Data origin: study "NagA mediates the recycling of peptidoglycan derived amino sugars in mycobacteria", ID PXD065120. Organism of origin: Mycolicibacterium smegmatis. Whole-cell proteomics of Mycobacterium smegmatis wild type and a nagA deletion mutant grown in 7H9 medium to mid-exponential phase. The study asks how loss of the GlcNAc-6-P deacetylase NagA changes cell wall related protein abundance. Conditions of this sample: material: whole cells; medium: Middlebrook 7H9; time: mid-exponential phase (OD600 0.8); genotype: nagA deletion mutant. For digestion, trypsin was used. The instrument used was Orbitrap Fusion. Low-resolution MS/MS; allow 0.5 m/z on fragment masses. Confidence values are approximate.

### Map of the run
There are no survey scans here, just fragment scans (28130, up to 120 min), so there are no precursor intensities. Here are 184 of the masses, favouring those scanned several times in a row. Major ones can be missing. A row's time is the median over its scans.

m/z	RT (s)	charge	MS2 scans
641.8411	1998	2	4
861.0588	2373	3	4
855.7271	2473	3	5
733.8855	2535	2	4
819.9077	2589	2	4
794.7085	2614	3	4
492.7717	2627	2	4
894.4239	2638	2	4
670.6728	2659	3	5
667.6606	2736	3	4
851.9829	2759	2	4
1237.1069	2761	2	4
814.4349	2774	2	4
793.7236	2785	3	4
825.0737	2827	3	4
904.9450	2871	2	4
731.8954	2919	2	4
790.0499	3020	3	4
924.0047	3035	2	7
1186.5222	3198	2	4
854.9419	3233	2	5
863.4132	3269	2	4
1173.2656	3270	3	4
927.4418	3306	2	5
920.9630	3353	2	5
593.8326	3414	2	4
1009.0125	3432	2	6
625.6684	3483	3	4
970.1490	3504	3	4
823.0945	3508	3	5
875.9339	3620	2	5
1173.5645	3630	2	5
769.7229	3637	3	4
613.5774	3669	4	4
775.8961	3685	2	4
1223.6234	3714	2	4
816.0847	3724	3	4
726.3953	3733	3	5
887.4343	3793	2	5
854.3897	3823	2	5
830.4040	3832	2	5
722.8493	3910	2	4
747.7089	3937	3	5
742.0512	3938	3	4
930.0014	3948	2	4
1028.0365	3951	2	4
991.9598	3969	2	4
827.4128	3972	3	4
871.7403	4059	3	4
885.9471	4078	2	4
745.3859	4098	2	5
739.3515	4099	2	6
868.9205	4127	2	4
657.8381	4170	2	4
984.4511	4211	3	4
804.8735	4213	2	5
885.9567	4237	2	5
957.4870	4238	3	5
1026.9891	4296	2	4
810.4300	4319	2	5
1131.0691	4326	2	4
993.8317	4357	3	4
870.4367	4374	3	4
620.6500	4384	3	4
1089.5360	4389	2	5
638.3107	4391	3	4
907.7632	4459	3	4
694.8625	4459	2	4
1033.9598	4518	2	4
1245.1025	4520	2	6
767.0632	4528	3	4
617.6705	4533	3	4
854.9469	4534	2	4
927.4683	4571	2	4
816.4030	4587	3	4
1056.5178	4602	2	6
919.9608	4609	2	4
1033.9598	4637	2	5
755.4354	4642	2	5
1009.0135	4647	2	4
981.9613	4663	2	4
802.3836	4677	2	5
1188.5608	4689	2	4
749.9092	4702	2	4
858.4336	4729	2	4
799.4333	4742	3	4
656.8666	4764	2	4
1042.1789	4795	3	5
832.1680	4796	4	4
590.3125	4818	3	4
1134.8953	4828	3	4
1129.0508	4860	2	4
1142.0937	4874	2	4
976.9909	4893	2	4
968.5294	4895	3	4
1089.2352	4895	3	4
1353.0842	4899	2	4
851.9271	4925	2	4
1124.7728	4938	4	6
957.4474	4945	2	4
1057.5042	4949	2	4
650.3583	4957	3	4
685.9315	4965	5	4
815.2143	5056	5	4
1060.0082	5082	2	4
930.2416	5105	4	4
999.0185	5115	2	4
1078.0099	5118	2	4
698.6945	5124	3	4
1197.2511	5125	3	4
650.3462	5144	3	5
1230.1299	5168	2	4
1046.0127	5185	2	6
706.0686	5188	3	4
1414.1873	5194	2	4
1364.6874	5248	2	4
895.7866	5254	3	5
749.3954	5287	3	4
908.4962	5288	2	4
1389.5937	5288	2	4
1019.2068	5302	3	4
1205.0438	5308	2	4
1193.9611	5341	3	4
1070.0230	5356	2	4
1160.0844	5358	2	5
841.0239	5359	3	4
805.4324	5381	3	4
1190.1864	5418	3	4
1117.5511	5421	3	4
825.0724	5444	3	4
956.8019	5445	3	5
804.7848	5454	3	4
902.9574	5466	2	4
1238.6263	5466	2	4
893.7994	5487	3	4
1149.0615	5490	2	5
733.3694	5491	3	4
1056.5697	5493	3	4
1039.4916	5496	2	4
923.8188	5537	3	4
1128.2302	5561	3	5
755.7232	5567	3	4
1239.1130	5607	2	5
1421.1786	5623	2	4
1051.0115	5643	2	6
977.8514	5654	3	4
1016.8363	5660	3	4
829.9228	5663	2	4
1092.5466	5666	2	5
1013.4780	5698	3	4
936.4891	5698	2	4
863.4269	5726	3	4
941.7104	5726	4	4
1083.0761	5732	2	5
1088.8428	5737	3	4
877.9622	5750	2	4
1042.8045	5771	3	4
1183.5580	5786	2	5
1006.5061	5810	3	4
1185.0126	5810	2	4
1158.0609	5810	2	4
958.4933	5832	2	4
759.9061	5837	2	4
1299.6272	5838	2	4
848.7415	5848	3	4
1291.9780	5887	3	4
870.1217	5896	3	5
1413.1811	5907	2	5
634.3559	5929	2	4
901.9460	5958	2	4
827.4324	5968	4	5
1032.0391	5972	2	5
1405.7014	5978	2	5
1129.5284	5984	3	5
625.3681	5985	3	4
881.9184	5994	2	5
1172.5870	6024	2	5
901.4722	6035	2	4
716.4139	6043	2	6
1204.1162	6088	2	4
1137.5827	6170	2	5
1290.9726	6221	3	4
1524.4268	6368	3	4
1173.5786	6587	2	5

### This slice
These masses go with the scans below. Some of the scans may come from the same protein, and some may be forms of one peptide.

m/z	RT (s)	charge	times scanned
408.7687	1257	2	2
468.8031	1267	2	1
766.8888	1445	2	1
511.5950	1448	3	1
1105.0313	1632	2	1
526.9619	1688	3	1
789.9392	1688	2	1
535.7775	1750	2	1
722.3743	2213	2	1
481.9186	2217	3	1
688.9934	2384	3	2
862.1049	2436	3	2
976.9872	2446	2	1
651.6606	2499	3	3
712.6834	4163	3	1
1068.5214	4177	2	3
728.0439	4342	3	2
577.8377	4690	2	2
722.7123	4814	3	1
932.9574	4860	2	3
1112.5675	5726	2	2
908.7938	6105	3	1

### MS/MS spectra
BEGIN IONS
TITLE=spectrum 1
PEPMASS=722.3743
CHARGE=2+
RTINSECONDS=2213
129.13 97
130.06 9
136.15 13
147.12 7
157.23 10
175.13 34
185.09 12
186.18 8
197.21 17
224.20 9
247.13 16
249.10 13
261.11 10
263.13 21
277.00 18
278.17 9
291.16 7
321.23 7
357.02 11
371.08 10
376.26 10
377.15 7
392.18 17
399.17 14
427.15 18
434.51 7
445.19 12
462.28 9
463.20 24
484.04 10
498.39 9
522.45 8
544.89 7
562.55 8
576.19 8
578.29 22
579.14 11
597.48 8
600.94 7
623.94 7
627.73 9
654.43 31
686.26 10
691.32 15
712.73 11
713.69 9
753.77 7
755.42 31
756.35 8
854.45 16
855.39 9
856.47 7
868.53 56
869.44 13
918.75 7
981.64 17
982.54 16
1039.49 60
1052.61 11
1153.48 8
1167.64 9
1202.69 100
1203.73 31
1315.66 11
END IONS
Match: KIYGGAYIAMNSR
How sure: 99%
From: Propionyl-CoA carboxylase beta chain (MSMEG_4329, A0R0B6)
Interpreted peaks:
* 175.13 = y1
* 376.26 = y3
* 578.29 = y5
* 691.32 = y6
* 854.45 = y7
* 463.20 = y8++
* 1039.49 = y10
* 1202.69 = y11
* 1315.66 = y12
* 462.28 = b4
* 224.20 = b2-H2O
* 445.19 = b4-NH3
* 136.15 = imm. Y
* 855.39 = y7 13C
* 1203.73 = y11 13C

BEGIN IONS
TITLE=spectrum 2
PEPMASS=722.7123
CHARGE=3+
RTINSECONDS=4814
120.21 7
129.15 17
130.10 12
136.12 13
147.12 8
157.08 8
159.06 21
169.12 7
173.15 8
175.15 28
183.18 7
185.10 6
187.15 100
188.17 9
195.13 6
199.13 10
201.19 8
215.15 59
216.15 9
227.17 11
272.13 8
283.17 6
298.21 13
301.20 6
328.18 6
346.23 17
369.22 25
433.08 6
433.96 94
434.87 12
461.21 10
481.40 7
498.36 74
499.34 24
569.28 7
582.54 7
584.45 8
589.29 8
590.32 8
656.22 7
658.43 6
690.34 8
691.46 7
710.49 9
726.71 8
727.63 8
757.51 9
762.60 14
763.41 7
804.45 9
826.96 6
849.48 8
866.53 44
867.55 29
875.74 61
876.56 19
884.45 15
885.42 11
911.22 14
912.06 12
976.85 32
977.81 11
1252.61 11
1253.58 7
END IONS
Match: TIMAPEAAAESLDPRDPLLR
How sure: 99%
From: Propionyl-CoA carboxylase beta chain (MSMEG_4329, A0R0B6)
Interpreted peaks:
* 175.15 = y1
* 201.19 = y3++
* 498.36 = y4
* 866.53 = y7
* 433.96 = y7++
* 762.60 = y14++
* 826.96 = y15++
* 875.74 = y16++
* 911.22 = y17++
* 976.85 = y18++
* 215.15 = b2
* 346.23 = b3
* 157.08 = y1-H2O
* 481.40 = y4-NH3
* 849.48 = y7-NH3
* 582.54 = y10-H2O++
* 328.18 = b3-H2O
* 690.34 = b14-H2O++
* 187.15 = a2
* 499.34 = y4 13C
* 867.55 = y7 13C

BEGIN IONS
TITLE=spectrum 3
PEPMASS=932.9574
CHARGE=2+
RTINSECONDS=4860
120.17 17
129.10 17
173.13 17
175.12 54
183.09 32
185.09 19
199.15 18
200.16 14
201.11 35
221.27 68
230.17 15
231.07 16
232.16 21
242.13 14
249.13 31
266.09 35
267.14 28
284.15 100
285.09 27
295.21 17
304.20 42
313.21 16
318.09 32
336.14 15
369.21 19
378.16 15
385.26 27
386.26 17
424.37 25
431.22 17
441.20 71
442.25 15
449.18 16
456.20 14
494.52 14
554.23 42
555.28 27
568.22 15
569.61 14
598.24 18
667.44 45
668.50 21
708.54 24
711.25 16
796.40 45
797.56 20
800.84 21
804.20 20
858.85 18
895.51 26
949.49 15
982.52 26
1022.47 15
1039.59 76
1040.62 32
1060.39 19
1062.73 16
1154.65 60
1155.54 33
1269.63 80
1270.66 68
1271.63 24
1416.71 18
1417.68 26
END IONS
Match: LSTFFDDGSVELLHER
How sure: 99%
From: Propionyl-CoA carboxylase beta chain (MSMEG_4329, A0R0B6)
Interpreted peaks:
* 175.12 = y1
* 304.20 = y2
* 441.20 = y3
* 554.23 = y4
* 667.44 = y5
* 796.40 = y6
* 895.51 = y7
* 982.52 = y8
* 1039.59 = y9
* 1154.65 = y10
* 1269.63 = y11
* 1416.71 = y12
* 201.11 = b2
* 449.18 = b4
* 711.25 = b6
* 183.09 = b2-H2O
* 284.15 = b3-H2O
* 431.22 = b4-H2O
* 173.13 = a2
* 568.22 = a5
* 120.17 = imm. F
* 442.25 = y3 13C
* 668.50 = y5 13C
* 797.56 = y6 13C
* 1040.62 = y9 13C
* 1155.54 = y10 13C
* 1270.66 = y11 13C

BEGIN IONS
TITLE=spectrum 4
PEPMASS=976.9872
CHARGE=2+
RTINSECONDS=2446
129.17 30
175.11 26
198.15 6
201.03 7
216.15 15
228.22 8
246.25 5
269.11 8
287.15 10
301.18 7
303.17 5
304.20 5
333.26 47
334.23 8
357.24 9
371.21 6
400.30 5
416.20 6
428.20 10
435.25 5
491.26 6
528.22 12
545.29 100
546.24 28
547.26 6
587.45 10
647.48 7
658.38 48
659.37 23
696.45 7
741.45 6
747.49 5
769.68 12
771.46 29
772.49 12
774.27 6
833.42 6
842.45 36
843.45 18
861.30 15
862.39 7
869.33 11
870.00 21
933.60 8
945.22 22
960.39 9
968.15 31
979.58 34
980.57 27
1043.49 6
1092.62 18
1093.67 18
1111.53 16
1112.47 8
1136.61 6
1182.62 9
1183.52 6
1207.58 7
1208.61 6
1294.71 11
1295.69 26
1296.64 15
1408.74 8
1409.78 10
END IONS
Match: SKAEAGDSDLHALLPDSAR
How sure: 99%
From: Propionyl-CoA carboxylase beta chain (MSMEG_4329, A0R0B6)
Interpreted peaks:
* 175.11 = y1
* 246.25 = y2
* 333.26 = y3
* 545.29 = y5
* 658.38 = y6
* 771.46 = y7
* 842.45 = y8
* 979.58 = y9
* 1092.62 = y10
* 1207.58 = y11
* 1294.71 = y12
* 1409.78 = y13
* 769.68 = y15++
* 869.33 = y17++
* 933.60 = y18++
* 216.15 = b2
* 287.15 = b3
* 416.20 = b4
* 861.30 = b9
* 1111.53 = b11
* 1182.62 = b12
* 1295.69 = b13
* 1408.74 = b14
* 228.22 = y2-H2O
* 528.22 = y5-NH3
* 198.15 = b2-H2O
* 269.11 = b3-H2O
* 833.42 = a9
* 968.15 = prec-H2O++
* 546.24 = y5 13C
* 772.49 = y7 13C
* 843.45 = y8 13C
* 862.39 = b9 13C
* 980.57 = y9 13C
* 1112.47 = b11 13C
* 1183.52 = b12 13C
* 1208.61 = y11 13C
* 1296.64 = b13 13C

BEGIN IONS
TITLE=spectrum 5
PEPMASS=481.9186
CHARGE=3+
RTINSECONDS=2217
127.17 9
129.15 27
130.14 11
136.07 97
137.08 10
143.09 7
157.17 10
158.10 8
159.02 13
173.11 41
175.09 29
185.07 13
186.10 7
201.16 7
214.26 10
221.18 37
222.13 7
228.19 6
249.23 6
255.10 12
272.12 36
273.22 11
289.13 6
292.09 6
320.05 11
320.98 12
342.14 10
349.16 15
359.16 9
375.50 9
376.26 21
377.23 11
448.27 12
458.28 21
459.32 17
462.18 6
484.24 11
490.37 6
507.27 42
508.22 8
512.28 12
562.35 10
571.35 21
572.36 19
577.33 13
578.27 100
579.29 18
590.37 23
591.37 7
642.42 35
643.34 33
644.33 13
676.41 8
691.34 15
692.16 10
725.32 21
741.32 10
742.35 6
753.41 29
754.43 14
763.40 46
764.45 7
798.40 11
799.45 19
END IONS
The same neutral mass as scan 1, at another charge and at about the same time. Recurring here: that scan's b4, y1, y3, y5 and y6.
Match: KIYGGAYIAMNSR
How sure: 99%
From: Propionyl-CoA carboxylase beta chain (MSMEG_4329, A0R0B6)
Interpreted peaks:
* 175.09 = y1
* 376.26 = y3
* 507.27 = y4
* 578.27 = y5
* 691.34 = y6
* 462.18 = b4
* 590.37 = b6
* 753.41 = b7
* 157.17 = y1-H2O
* 359.16 = y3-NH3
* 214.26 = a2
* 136.07 = imm. Y
* 508.22 = y4 13C
* 579.29 = y5 13C
* 591.37 = b6 13C
* 754.43 = b7 13C

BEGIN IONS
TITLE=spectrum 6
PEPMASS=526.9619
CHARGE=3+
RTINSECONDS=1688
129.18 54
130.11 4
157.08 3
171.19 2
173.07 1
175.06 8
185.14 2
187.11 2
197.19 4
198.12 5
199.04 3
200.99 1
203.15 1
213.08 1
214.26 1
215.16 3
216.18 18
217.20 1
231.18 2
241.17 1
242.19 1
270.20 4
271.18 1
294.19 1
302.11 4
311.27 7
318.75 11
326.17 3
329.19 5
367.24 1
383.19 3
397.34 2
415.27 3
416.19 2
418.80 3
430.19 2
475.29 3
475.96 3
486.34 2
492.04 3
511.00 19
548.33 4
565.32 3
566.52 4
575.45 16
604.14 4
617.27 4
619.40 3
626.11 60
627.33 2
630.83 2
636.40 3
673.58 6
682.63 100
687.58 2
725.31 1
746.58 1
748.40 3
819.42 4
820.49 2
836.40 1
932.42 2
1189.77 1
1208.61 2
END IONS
Match: SKLTEALAEAPHRR
How sure: 99%
From: Propionyl-CoA carboxylase beta chain (MSMEG_4329, A0R0B6)
Interpreted peaks:
* 175.06 = y1
* 565.32 = y4
* 636.40 = y5
* 318.75 = y5++
* 383.19 = y6++
* 836.40 = y7
* 418.80 = y7++
* 475.29 = y8++
* 511.00 = y9++
* 575.45 = y10++
* 626.11 = y11++
* 682.63 = y12++
* 216.18 = b2
* 329.19 = b3
* 548.33 = y4-NH3
* 619.40 = y5-NH3
* 748.40 = y6-NH3
* 819.42 = y7-NH3
* 198.12 = b2-H2O
* 820.49 = y7-NH3 13C

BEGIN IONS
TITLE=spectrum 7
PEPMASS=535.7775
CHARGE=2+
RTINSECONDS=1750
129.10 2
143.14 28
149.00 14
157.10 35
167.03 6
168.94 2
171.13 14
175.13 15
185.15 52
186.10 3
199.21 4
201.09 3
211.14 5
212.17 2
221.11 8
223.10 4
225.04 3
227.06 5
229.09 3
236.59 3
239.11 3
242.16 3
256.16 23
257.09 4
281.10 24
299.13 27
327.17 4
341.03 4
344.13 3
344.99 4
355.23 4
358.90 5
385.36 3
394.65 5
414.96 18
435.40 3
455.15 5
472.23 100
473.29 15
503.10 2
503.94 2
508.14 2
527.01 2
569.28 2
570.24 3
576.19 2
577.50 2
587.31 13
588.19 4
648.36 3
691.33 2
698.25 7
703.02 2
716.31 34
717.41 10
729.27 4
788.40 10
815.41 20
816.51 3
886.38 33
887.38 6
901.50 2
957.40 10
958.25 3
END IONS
Match: LAAVEDPAER
How sure: 99%
From: Propionyl-CoA carboxylase beta chain (MSMEG_4329, A0R0B6)
Interpreted peaks:
* 175.13 = y1
* 472.23 = y4
* 587.31 = y5
* 716.31 = y6
* 815.41 = y7
* 886.38 = y8
* 957.40 = y9
* 185.15 = b2
* 256.16 = b3
* 355.23 = b4
* 455.15 = y4-NH3
* 569.28 = y5-H2O
* 570.24 = y5-NH3
* 698.25 = y6-H2O
* 167.03 = b2-H2O
* 157.10 = a2
* 327.17 = a4
* 473.29 = y4 13C
* 588.19 = y5 13C
* 717.41 = y6 13C
* 816.51 = y7 13C
* 887.38 = y8 13C
* 958.25 = y9 13C

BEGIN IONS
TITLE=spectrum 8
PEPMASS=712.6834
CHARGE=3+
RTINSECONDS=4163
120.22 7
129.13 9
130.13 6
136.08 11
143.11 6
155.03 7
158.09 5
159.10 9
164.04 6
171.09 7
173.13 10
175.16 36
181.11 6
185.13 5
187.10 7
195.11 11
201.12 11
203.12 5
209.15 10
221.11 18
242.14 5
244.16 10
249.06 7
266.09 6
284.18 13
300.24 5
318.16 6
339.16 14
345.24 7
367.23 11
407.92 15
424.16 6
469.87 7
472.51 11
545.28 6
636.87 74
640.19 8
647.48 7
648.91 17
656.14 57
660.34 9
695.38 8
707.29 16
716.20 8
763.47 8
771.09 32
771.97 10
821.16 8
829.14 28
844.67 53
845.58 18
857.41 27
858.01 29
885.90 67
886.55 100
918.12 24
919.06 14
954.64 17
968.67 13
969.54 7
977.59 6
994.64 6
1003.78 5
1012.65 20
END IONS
Match: LSTFFDDGSVELLHERDR
How sure: 90%
From: Propionyl-CoA carboxylase beta chain (MSMEG_4329, A0R0B6)
Interpreted peaks:
* 175.16 = y1
* 656.14 = y11++
* 771.09 = y13++
* 844.67 = y14++
* 918.12 = y15++
* 968.67 = y16++
* 201.12 = b2
* 158.09 = y1-NH3
* 695.38 = y5-NH3
* 284.18 = b3-H2O
* 173.13 = a2
* 120.22 = imm. F

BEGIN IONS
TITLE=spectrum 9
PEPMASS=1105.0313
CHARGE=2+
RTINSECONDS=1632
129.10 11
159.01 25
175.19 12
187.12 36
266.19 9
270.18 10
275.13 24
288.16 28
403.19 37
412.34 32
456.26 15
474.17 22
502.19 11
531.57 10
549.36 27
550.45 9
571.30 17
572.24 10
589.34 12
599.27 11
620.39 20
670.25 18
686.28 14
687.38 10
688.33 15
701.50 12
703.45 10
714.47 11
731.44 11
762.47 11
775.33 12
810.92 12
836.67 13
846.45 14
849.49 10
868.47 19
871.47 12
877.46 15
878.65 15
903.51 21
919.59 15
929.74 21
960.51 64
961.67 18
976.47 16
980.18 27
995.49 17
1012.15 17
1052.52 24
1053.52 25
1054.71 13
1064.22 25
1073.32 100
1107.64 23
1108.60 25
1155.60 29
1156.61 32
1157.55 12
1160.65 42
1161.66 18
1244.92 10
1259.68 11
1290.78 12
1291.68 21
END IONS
Match: SVTGEDVDM(ox)VSLGGPEAHHKK
How sure: 99%
From: Propionyl-CoA carboxylase beta chain (MSMEG_4329, A0R0B6)
Interpreted peaks:
* 275.13 = y2
* 412.34 = y3
* 549.36 = y4
* 620.39 = y5
* 846.45 = y7
* 903.51 = y8
* 960.51 = y9
* 1160.65 = y11
* 1259.68 = y12
* 810.92 = y15++
* 868.47 = y16++
* 1012.15 = y19++
* 187.12 = b2
* 288.16 = b3
* 474.17 = b5
* 589.34 = b6
* 688.33 = b7
* 129.10 = y1-H2O
* 731.44 = y6-H2O
* 270.18 = b3-H2O
* 456.26 = b5-H2O
* 571.30 = b6-H2O
* 670.25 = b7-H2O
* 775.33 = a8
* 550.45 = y4 13C
* 1161.66 = y11 13C

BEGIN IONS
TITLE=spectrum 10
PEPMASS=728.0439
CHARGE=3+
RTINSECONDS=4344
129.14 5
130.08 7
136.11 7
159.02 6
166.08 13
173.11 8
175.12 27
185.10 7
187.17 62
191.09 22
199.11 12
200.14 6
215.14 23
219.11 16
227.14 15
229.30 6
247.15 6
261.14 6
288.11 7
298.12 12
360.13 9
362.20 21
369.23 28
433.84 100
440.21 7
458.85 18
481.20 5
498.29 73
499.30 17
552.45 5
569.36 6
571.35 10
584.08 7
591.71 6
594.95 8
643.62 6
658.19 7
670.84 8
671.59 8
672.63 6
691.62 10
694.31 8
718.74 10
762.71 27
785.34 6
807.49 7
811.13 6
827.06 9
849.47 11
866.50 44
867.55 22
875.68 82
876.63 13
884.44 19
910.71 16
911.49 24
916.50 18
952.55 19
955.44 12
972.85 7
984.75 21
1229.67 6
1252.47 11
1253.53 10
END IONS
Compared with scan 2, this peptide measures about 15.99 Da heavier. The peaks in common include scan 2's b2, y1, y4, y7, y7++, y14++, y15++ and y16++. Moved by the same mass, divided by the ion's charge: that scan's b3 to 362.20, y18++ to 984.75.
Match: TIM(ox)APEAAAESLDPRDPLLR
How sure: 99%
From: Propionyl-CoA carboxylase beta chain (MSMEG_4329, A0R0B6)
Interpreted peaks:
* 175.12 = y1
* 288.11 = y2
* 498.29 = y4
* 866.50 = y7
* 433.84 = y7++
* 691.62 = y12++
* 762.71 = y14++
* 827.06 = y15++
* 875.68 = y16++
* 984.75 = y18++
* 215.14 = b2
* 362.20 = b3
* 785.34 = b15++
* 849.47 = y7-NH3
* 187.17 = a2
* 499.30 = y4 13C
* 867.55 = y7 13C

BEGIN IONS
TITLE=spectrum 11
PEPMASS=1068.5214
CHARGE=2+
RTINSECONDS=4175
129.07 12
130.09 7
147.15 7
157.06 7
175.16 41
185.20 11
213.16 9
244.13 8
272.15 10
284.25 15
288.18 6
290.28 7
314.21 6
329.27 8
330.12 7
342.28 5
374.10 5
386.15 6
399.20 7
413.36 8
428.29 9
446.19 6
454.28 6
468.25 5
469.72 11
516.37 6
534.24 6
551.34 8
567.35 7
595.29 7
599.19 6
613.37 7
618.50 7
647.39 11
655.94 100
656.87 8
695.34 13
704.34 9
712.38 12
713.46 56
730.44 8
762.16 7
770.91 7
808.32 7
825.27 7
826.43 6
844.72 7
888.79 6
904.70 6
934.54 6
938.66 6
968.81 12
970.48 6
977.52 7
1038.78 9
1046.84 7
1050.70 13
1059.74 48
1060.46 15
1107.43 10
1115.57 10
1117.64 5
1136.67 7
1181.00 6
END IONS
Same neutral mass as scan 8, at another charge and at about the same time. Shared peaks include scan 8's y1, y11++, y13++ and y16++.
Match: LSTFFDDGSVELLHERDR
How sure: 99%
From: Propionyl-CoA carboxylase beta chain (MSMEG_4329, A0R0B6)
Interpreted peaks:
* 175.16 = y1
* 290.28 = y2
* 446.19 = y3
* 712.38 = y5
* 825.27 = y6
* 938.66 = y7
* 655.94 = y11++
* 713.46 = y12++
* 770.91 = y13++
* 968.81 = y16++
* 970.48 = b9
* 157.06 = y1-H2O
* 272.15 = y2-H2O
* 428.29 = y3-H2O
* 695.34 = y5-NH3
* 704.34 = y12-H2O++
* 284.25 = b3-H2O
* 1059.74 = prec-H2O++
* 1060.46 = prec-NH3++

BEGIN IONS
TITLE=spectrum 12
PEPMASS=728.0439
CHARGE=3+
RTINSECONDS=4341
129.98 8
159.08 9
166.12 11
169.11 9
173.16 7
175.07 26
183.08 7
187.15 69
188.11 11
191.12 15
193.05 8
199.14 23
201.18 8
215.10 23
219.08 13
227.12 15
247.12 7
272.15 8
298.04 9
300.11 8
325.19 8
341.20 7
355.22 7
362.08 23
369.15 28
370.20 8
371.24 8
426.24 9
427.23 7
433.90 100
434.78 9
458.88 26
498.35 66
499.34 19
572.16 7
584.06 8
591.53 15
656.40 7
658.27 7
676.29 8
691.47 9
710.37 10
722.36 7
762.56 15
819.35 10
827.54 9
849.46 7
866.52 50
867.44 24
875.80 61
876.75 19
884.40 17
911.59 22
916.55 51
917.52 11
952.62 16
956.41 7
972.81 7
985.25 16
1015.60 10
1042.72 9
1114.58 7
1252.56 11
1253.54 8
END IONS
Same precursor as scan 10 and at about the same time. The peaks in common include scan 10's b3, y1, y4, y7, y7++, y12++, y14++ and y16++.
Match: TIM(ox)APEAAAESLDPRDPLLR
How sure: 99%
From: Propionyl-CoA carboxylase beta chain (MSMEG_4329, A0R0B6)
Interpreted peaks:
* 175.07 = y1
* 201.18 = y3++
* 498.35 = y4
* 866.52 = y7
* 433.90 = y7++
* 591.53 = y10++
* 691.47 = y12++
* 762.56 = y14++
* 875.80 = y16++
* 584.06 = y16+++
* 215.10 = b2
* 362.08 = b3
* 849.46 = y7-NH3
* 187.15 = a2
* 499.34 = y4 13C
* 867.44 = y7 13C

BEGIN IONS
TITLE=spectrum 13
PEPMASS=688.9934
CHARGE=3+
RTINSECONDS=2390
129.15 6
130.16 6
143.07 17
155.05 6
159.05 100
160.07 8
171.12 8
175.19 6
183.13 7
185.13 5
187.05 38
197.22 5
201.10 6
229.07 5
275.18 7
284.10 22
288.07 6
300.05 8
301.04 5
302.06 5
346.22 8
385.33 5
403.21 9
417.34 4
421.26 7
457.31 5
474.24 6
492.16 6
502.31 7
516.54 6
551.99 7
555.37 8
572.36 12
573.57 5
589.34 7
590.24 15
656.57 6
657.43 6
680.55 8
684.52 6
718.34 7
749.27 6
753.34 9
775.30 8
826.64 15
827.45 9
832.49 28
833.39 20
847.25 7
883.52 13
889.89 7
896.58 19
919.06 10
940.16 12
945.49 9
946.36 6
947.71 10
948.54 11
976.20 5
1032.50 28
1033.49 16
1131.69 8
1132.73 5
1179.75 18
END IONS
Relative to scan 9, the neutral mass is about 144.09 Da lighter. The peaks in common include that scan's b2, b3 and b6. Shifted by that mass, divided by the ion's charge: scan 9's y19++ to 940.16 (y18++ here).
Match: SVTGEDVDMVSLGGPEAHHK
How sure: 99%
From: Propionyl-CoA carboxylase beta chain (MSMEG_4329, A0R0B6)
Interpreted peaks:
* 284.10 = y2
* 143.07 = y2++
* 421.26 = y3
* 492.16 = y4
* 718.34 = y6
* 832.49 = y8
* 945.49 = y9
* 1032.50 = y10
* 1131.69 = y11
* 940.16 = y18++
* 187.05 = b2
* 288.07 = b3
* 589.34 = b6
* 129.15 = y1-H2O
* 130.16 = y1-NH3
* 403.21 = y3-H2O
* 159.05 = a2
* 946.36 = y9 13C
* 1132.73 = y11 13C

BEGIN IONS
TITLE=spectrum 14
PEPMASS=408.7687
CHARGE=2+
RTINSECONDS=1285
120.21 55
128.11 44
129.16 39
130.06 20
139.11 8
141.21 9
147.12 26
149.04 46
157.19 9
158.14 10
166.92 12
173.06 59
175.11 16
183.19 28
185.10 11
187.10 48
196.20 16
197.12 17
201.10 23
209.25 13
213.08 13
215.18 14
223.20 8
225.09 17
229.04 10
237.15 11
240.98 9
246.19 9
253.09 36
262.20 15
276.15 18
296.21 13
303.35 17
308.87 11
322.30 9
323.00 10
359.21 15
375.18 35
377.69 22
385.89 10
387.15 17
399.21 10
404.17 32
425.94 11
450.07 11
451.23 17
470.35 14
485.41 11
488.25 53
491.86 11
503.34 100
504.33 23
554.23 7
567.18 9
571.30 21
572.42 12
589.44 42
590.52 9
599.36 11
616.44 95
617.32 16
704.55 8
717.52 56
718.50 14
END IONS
Match: VTLVTRK
How sure: 99%
From: Propionyl-CoA carboxylase beta chain (MSMEG_4329, A0R0B6)
Interpreted peaks:
* 147.12 = y1
* 303.35 = y2
* 404.17 = y3
* 503.34 = y4
* 616.44 = y5
* 308.87 = y5++
* 717.52 = y6
* 359.21 = y6++
* 201.10 = b2
* 599.36 = y5-NH3
* 183.19 = b2-H2O
* 296.21 = b3-H2O
* 173.06 = a2
* 504.33 = y4 13C
* 617.32 = y5 13C
* 718.50 = y6 13C

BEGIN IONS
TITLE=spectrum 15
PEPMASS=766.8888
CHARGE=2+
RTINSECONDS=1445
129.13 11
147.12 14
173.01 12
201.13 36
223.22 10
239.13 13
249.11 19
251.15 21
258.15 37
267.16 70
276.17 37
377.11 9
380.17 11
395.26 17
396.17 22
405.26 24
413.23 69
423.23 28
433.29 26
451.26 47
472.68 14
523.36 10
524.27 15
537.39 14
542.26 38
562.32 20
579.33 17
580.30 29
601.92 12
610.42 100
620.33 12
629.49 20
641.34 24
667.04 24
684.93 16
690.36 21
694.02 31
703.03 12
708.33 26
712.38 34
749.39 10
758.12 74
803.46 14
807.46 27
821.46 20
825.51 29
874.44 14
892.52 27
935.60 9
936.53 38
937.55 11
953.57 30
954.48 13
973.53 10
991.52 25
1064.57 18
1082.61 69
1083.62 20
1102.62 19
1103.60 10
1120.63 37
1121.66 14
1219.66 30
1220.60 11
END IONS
Match: EALHEQLAVEHEK
How sure: 99%
From: Propionyl-CoA carboxylase beta chain (MSMEG_4329, A0R0B6)
Interpreted peaks:
* 147.12 = y1
* 276.17 = y2
* 413.23 = y3
* 542.26 = y4
* 641.34 = y5
* 712.38 = y6
* 825.51 = y7
* 953.57 = y8
* 1082.61 = y9
* 1219.66 = y10
* 610.42 = y10++
* 667.04 = y11++
* 201.13 = b2
* 451.26 = b4
* 580.30 = b5
* 708.33 = b6
* 821.46 = b7
* 892.52 = b8
* 991.52 = b9
* 1120.63 = b10
* 629.49 = b11++
* 694.02 = b12++
* 129.13 = y1-H2O
* 258.15 = y2-H2O
* 395.26 = y3-H2O
* 396.17 = y3-NH3
* 524.27 = y4-H2O
* 807.46 = y7-H2O
* 936.53 = y8-NH3
* 1064.57 = y9-H2O
* 433.29 = b4-H2O
* 562.32 = b5-H2O
* 690.36 = b6-H2O
* 803.46 = b7-H2O
* 874.44 = b8-H2O
* 973.53 = b9-H2O
* 1102.62 = b10-H2O
* 423.23 = a4
* 758.12 = prec-H2O++
* 937.55 = y8-NH3 13C
* 954.48 = y8 13C
* 1083.62 = y9 13C
* 1121.66 = b10 13C
* 1220.60 = y10 13C

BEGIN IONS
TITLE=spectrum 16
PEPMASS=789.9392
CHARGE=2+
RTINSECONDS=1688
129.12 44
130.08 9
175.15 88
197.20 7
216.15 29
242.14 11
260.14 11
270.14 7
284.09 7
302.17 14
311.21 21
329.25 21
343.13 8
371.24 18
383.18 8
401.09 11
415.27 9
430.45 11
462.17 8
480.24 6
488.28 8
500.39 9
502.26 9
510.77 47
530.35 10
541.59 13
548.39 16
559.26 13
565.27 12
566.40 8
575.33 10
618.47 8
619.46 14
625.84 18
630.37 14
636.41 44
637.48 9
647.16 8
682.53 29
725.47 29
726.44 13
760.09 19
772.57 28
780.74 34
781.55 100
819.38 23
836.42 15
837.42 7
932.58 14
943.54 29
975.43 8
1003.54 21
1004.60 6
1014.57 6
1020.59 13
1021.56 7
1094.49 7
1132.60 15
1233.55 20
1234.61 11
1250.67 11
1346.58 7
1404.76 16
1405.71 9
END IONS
The same neutral mass as scan 6, in a different charge state and at about the same time. Shared peaks include scan 6's y1, y4, y5, y7, y9++, y10++, y11++ and y12++.
Match: SKLTEALAEAPHRR
How sure: 99%
From: Propionyl-CoA carboxylase beta chain (MSMEG_4329, A0R0B6)
Interpreted peaks:
* 175.15 = y1
* 565.27 = y4
* 636.41 = y5
* 836.42 = y7
* 1020.59 = y9
* 510.77 = y9++
* 575.33 = y10++
* 1250.67 = y11
* 625.84 = y11++
* 682.53 = y12++
* 216.15 = b2
* 329.25 = b3
* 559.26 = b5
* 630.37 = b6
* 943.54 = b9
* 1014.57 = b10
* 1404.76 = b13
* 618.47 = y5-H2O
* 619.46 = y5-NH3
* 932.58 = y8-NH3
* 1003.54 = y9-NH3
* 1132.60 = y10-NH3
* 311.21 = b3-H2O
* 725.47 = b7-H2O
* 1094.49 = b11-NH3
* 780.74 = prec-H2O++
* 637.48 = y5 13C
* 837.42 = y7 13C
* 1004.60 = y9-NH3 13C
* 1021.56 = y9 13C
* 1405.71 = b13 13C

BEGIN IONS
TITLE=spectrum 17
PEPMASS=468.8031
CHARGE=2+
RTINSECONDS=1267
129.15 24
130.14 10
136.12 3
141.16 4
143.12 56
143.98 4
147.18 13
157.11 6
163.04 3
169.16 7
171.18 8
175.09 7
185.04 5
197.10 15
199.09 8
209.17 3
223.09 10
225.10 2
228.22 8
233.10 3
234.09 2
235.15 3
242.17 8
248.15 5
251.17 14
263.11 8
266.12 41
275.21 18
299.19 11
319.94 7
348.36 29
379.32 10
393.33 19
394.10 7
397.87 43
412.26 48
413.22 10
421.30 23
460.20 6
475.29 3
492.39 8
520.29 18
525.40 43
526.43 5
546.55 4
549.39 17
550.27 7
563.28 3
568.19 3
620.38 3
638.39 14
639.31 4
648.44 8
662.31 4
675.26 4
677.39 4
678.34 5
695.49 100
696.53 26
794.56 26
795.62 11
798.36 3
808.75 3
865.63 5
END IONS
Match: AAVGILHKK
How sure: 99%
From: Propionyl-CoA carboxylase beta chain (MSMEG_4329, A0R0B6)
Interpreted peaks:
* 147.18 = y1
* 275.21 = y2
* 525.40 = y4
* 638.39 = y5
* 695.49 = y6
* 348.36 = y6++
* 794.56 = y7
* 397.87 = y7++
* 865.63 = y8
* 143.12 = b2
* 242.17 = b3
* 299.19 = b4
* 129.15 = y1-H2O
* 412.26 = y3 or b5
* 526.43 = y4 13C
* 639.31 = y5 13C
* 696.53 = y6 13C
* 795.62 = y7 13C

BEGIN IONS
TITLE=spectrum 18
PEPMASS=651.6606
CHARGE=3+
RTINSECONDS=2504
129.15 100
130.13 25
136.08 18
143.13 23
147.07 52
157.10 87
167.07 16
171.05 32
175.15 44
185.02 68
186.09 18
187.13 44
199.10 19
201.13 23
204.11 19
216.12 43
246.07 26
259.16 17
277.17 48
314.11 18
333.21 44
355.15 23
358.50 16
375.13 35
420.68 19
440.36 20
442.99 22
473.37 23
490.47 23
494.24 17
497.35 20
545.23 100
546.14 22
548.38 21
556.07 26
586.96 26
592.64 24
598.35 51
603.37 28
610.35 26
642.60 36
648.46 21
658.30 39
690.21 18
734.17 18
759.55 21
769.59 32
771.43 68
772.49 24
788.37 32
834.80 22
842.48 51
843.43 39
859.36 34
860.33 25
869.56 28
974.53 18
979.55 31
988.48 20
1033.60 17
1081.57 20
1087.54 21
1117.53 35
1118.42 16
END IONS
Same neutral mass as scan 4, at another charge. Recurring here: scan 4's y3, y5, y6, y7, y8, y9, y15++ and y17++.
Match: SKAEAGDSDLHALLPDSAR
How sure: 99%
From: Propionyl-CoA carboxylase beta chain (MSMEG_4329, A0R0B6)
Interpreted peaks:
* 175.15 = y1
* 246.07 = y2
* 333.21 = y3
* 167.07 = y3++
* 545.23 = y5
* 658.30 = y6
* 771.43 = y7
* 842.48 = y8
* 979.55 = y9
* 490.47 = y9++
* 734.17 = y14++
* 769.59 = y15++
* 869.56 = y17++
* 216.12 = b2
* 974.53 = b10
* 648.46 = b13++
* 157.10 = y1-H2O
* 199.10 = b2-NH3
* 259.16 = a3
* 546.14 = y5 13C
* 772.49 = y7 13C

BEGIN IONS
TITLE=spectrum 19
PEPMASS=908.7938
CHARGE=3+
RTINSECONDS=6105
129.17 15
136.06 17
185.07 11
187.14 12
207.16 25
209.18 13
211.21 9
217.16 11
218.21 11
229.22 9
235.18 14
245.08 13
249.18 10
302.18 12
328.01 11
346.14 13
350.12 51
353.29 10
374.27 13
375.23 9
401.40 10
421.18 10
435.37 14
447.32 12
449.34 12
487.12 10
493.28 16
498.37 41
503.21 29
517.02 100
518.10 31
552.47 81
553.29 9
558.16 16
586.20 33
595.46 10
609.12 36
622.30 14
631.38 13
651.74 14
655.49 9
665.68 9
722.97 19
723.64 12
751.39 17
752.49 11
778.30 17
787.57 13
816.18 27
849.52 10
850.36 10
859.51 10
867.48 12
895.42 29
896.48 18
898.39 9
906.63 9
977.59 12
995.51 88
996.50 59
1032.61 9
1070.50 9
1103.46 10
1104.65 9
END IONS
Match: AYDVHPLVHALLDEGVPFEEFQAK
How sure: 99%
From: Propionyl-CoA carboxylase beta chain (MSMEG_4329, A0R0B6)
Interpreted peaks:
* 218.21 = y2
* 346.14 = y3
* 493.28 = y4
* 622.30 = y5
* 751.39 = y6
* 898.39 = y7
* 995.51 = y8
* 498.37 = y8++
* 235.18 = b2
* 350.12 = b3
* 449.34 = b4
* 586.20 = b5
* 895.42 = b8
* 1032.61 = b9
* 517.02 = b9++
* 552.47 = b10++
* 609.12 = b11++
* 665.68 = b12++
* 722.97 = b13++
* 787.57 = b14++
* 816.18 = b15++
* 207.16 = a2
* 421.18 = a4
* 867.48 = a8
* 778.30 = b7-H2O or b14-H2O++
* 136.06 = imm. Y
* 752.49 = y6 13C
* 896.48 = b8 13C
* 996.50 = y8 13C

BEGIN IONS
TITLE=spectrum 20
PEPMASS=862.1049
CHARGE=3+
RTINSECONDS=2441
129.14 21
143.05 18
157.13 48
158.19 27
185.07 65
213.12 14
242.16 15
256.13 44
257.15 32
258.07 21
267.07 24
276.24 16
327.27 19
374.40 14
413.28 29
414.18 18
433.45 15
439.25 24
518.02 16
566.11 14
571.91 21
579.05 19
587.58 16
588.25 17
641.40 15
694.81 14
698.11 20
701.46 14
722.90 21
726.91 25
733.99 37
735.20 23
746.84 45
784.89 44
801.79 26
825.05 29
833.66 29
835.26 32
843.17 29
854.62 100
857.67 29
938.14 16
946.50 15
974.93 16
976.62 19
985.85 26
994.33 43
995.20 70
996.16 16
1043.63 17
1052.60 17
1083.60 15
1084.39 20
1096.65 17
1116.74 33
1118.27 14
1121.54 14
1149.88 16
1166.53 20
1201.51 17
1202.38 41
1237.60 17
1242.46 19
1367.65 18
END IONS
Relative to scan 15, the neutral mass is about 1051.53 Da heavier. The peaks in common include that scan's y2, y3 and y5.
Match: LAAVEDPAEREALHEQLAVEHEK
How sure: 90%
From: Propionyl-CoA carboxylase beta chain (MSMEG_4329, A0R0B6)
Interpreted peaks:
* 276.24 = y2
* 413.28 = y3
* 641.40 = y5
* 185.07 = b2
* 256.13 = b3
* 1052.60 = b10
* 587.58 = b16+++
* 1201.51 = y10-H2O
* 157.13 = a2

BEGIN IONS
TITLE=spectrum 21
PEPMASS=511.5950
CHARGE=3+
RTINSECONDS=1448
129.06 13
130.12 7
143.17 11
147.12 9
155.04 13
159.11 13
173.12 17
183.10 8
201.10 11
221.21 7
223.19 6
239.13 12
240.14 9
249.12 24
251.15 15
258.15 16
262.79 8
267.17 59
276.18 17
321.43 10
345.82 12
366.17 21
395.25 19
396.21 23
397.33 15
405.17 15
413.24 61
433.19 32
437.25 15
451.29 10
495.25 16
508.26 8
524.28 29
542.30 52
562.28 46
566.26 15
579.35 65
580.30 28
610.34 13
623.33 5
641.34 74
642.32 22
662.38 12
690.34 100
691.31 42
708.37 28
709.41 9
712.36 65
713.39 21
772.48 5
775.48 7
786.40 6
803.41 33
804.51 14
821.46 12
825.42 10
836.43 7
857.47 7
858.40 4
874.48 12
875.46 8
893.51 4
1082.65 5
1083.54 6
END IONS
Same neutral mass as scan 15, in a different charge state and at about the same time. The peaks in common include that scan's y2, y3, y4, y5, y6, y7, y9 and y10++.
Match: EALHEQLAVEHEK
How sure: 99%
From: Propionyl-CoA carboxylase beta chain (MSMEG_4329, A0R0B6)
Interpreted peaks:
* 147.12 = y1
* 276.18 = y2
* 413.24 = y3
* 542.30 = y4
* 641.34 = y5
* 321.43 = y5++
* 712.36 = y6
* 825.42 = y7
* 1082.65 = y9
* 610.34 = y10++
* 201.10 = b2
* 451.29 = b4
* 708.37 = b6
* 821.46 = b7
* 129.06 = y1-H2O
* 258.15 = y2-H2O
* 395.25 = y3-H2O
* 396.21 = y3-NH3
* 524.28 = y4-H2O
* 623.33 = y5-H2O
* 183.10 = b2-H2O
* 433.19 = b4-H2O
* 562.28 = b5-H2O
* 690.34 = b6-H2O
* 345.82 = b6-H2O++
* 803.41 = b7-H2O
* 874.48 = b8-H2O
* 173.12 = a2
* 642.32 = y5 13C
* 691.31 = b6-H2O 13C
* 709.41 = b6 13C
* 713.39 = y6 13C
* 804.51 = b7-H2O 13C

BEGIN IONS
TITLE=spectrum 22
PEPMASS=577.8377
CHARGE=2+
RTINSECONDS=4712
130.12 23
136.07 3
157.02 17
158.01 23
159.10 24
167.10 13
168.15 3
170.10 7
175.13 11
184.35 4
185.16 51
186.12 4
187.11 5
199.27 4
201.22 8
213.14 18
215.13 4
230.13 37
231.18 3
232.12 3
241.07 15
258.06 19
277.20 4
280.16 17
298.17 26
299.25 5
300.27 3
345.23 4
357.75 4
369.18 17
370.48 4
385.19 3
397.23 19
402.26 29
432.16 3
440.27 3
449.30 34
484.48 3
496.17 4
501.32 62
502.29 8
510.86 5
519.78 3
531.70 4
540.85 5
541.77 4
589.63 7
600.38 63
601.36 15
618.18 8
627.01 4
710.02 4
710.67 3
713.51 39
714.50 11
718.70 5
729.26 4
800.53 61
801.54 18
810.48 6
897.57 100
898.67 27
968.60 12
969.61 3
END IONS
Match: WAPSIVVGLGR
How sure: 99%
From: Propionyl-CoA carboxylase beta chain (MSMEG_4329, A0R0B6)
Interpreted peaks:
* 175.13 = y1
* 232.12 = y2
* 345.23 = y3
* 402.26 = y4
* 501.32 = y5
* 600.38 = y6
* 713.51 = y7
* 800.53 = y8
* 897.57 = y9
* 449.30 = y9++
* 968.60 = y10
* 258.06 = b2
* 810.48 = b8
* 158.01 = y1-NH3
* 215.13 = y2-NH3
* 385.19 = y4-NH3
* 241.07 = b2-NH3
* 230.13 = a2
* 502.29 = y5 13C
* 601.36 = y6 13C
* 714.50 = y7 13C
* 801.54 = y8 13C
* 898.67 = y9 13C
* 969.61 = y10 13C

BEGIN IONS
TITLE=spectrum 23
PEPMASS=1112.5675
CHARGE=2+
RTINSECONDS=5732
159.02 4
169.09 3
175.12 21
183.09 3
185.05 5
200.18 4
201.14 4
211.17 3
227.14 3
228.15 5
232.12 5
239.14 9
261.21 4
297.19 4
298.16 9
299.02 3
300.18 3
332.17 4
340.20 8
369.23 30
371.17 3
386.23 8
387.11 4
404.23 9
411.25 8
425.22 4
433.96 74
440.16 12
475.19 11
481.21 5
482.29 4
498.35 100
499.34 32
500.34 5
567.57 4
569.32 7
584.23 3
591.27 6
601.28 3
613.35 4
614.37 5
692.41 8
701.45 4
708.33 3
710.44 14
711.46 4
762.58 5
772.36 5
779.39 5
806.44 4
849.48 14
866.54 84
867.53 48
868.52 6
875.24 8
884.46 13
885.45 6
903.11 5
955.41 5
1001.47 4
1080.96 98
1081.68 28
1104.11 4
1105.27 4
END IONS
Against scan 10, this peptide measures about 42.01 Da heavier. The peaks in common include that scan's y1, y4 and y7. Shifted by that mass: that scan's b3 to 404.23.
Match: (ac)-TIM(ox)APEAAAESLDPRDPLLR
How sure: 90%
From: Propionyl-CoA carboxylase beta chain (MSMEG_4329, A0R0B6)
Interpreted peaks:
* 175.12 = y1
* 498.35 = y4
* 613.35 = y5
* 866.54 = y7
* 404.23 = b3
* 475.19 = b4
* 701.45 = b6
* 772.36 = b7
* 849.48 = y7-NH3
* 239.14 = b2-H2O
* 386.23 = b3-H2O
* 499.34 = y4 13C
* 867.53 = y7 13C

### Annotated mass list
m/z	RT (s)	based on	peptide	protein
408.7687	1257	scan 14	VTLVTRK	Propionyl-CoA carboxylase beta chain (A0R0B6)
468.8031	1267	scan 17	AAVGILHKK	Propionyl-CoA carboxylase beta chain (A0R0B6)
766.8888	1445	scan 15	EALHEQLAVEHEK	Propionyl-CoA carboxylase beta chain (A0R0B6)
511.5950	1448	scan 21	EALHEQLAVEHEK	Propionyl-CoA carboxylase beta chain (A0R0B6)
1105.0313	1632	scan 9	SVTGEDVDM(ox)VSLGGPEAHHKK	Propionyl-CoA carboxylase beta chain (A0R0B6)
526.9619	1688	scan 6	SKLTEALAEAPHRR	Propionyl-CoA carboxylase beta chain (A0R0B6)
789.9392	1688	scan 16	SKLTEALAEAPHRR	Propionyl-CoA carboxylase beta chain (A0R0B6)
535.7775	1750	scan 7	LAAVEDPAER	Propionyl-CoA carboxylase beta chain (A0R0B6)
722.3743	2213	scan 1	KIYGGAYIAMNSR	Propionyl-CoA carboxylase beta chain (A0R0B6)
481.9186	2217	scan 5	KIYGGAYIAMNSR	Propionyl-CoA carboxylase beta chain (A0R0B6)
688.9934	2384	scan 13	SVTGEDVDMVSLGGPEAHHK	Propionyl-CoA carboxylase beta chain (A0R0B6)
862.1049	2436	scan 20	LAAVEDPAEREALHEQLAVEHEK	Propionyl-CoA carboxylase beta chain (A0R0B6)
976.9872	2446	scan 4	SKAEAGDSDLHALLPDSAR	Propionyl-CoA carboxylase beta chain (A0R0B6)
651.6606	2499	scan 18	SKAEAGDSDLHALLPDSAR	Propionyl-CoA carboxylase beta chain (A0R0B6)
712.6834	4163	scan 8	LSTFFDDGSVELLHERDR	Propionyl-CoA carboxylase beta chain (A0R0B6)
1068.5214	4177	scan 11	LSTFFDDGSVELLHERDR	Propionyl-CoA carboxylase beta chain (A0R0B6)
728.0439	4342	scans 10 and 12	TIM(ox)APEAAAESLDPRDPLLR	Propionyl-CoA carboxylase beta chain (A0R0B6)
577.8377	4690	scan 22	WAPSIVVGLGR	Propionyl-CoA carboxylase beta chain (A0R0B6)
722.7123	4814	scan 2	TIMAPEAAAESLDPRDPLLR	Propionyl-CoA carboxylase beta chain (A0R0B6)
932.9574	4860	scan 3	LSTFFDDGSVELLHER	Propionyl-CoA carboxylase beta chain (A0R0B6)
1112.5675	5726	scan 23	(ac)-TIM(ox)APEAAAESLDPRDPLLR	Propionyl-CoA carboxylase beta chain (A0R0B6)
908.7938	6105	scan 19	AYDVHPLVHALLDEGVPFEEFQAK	Propionyl-CoA carboxylase beta chain (A0R0B6)

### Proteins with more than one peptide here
- Scans 1, 2, 3, 4, 5, 6, 7, 8, 9, 10, 11, 12, 13, 14, 15, 16, 17, 18, 19, 20, 21, 22 and 23: 15 peptides of Propionyl-CoA carboxylase beta chain (MSMEG_4329, A0R0B6). These scans cover residues 2-39, 167-187, 221-239, 241-275, 356-374, 396-404, 406-428 and 453-466 of its 474 residues.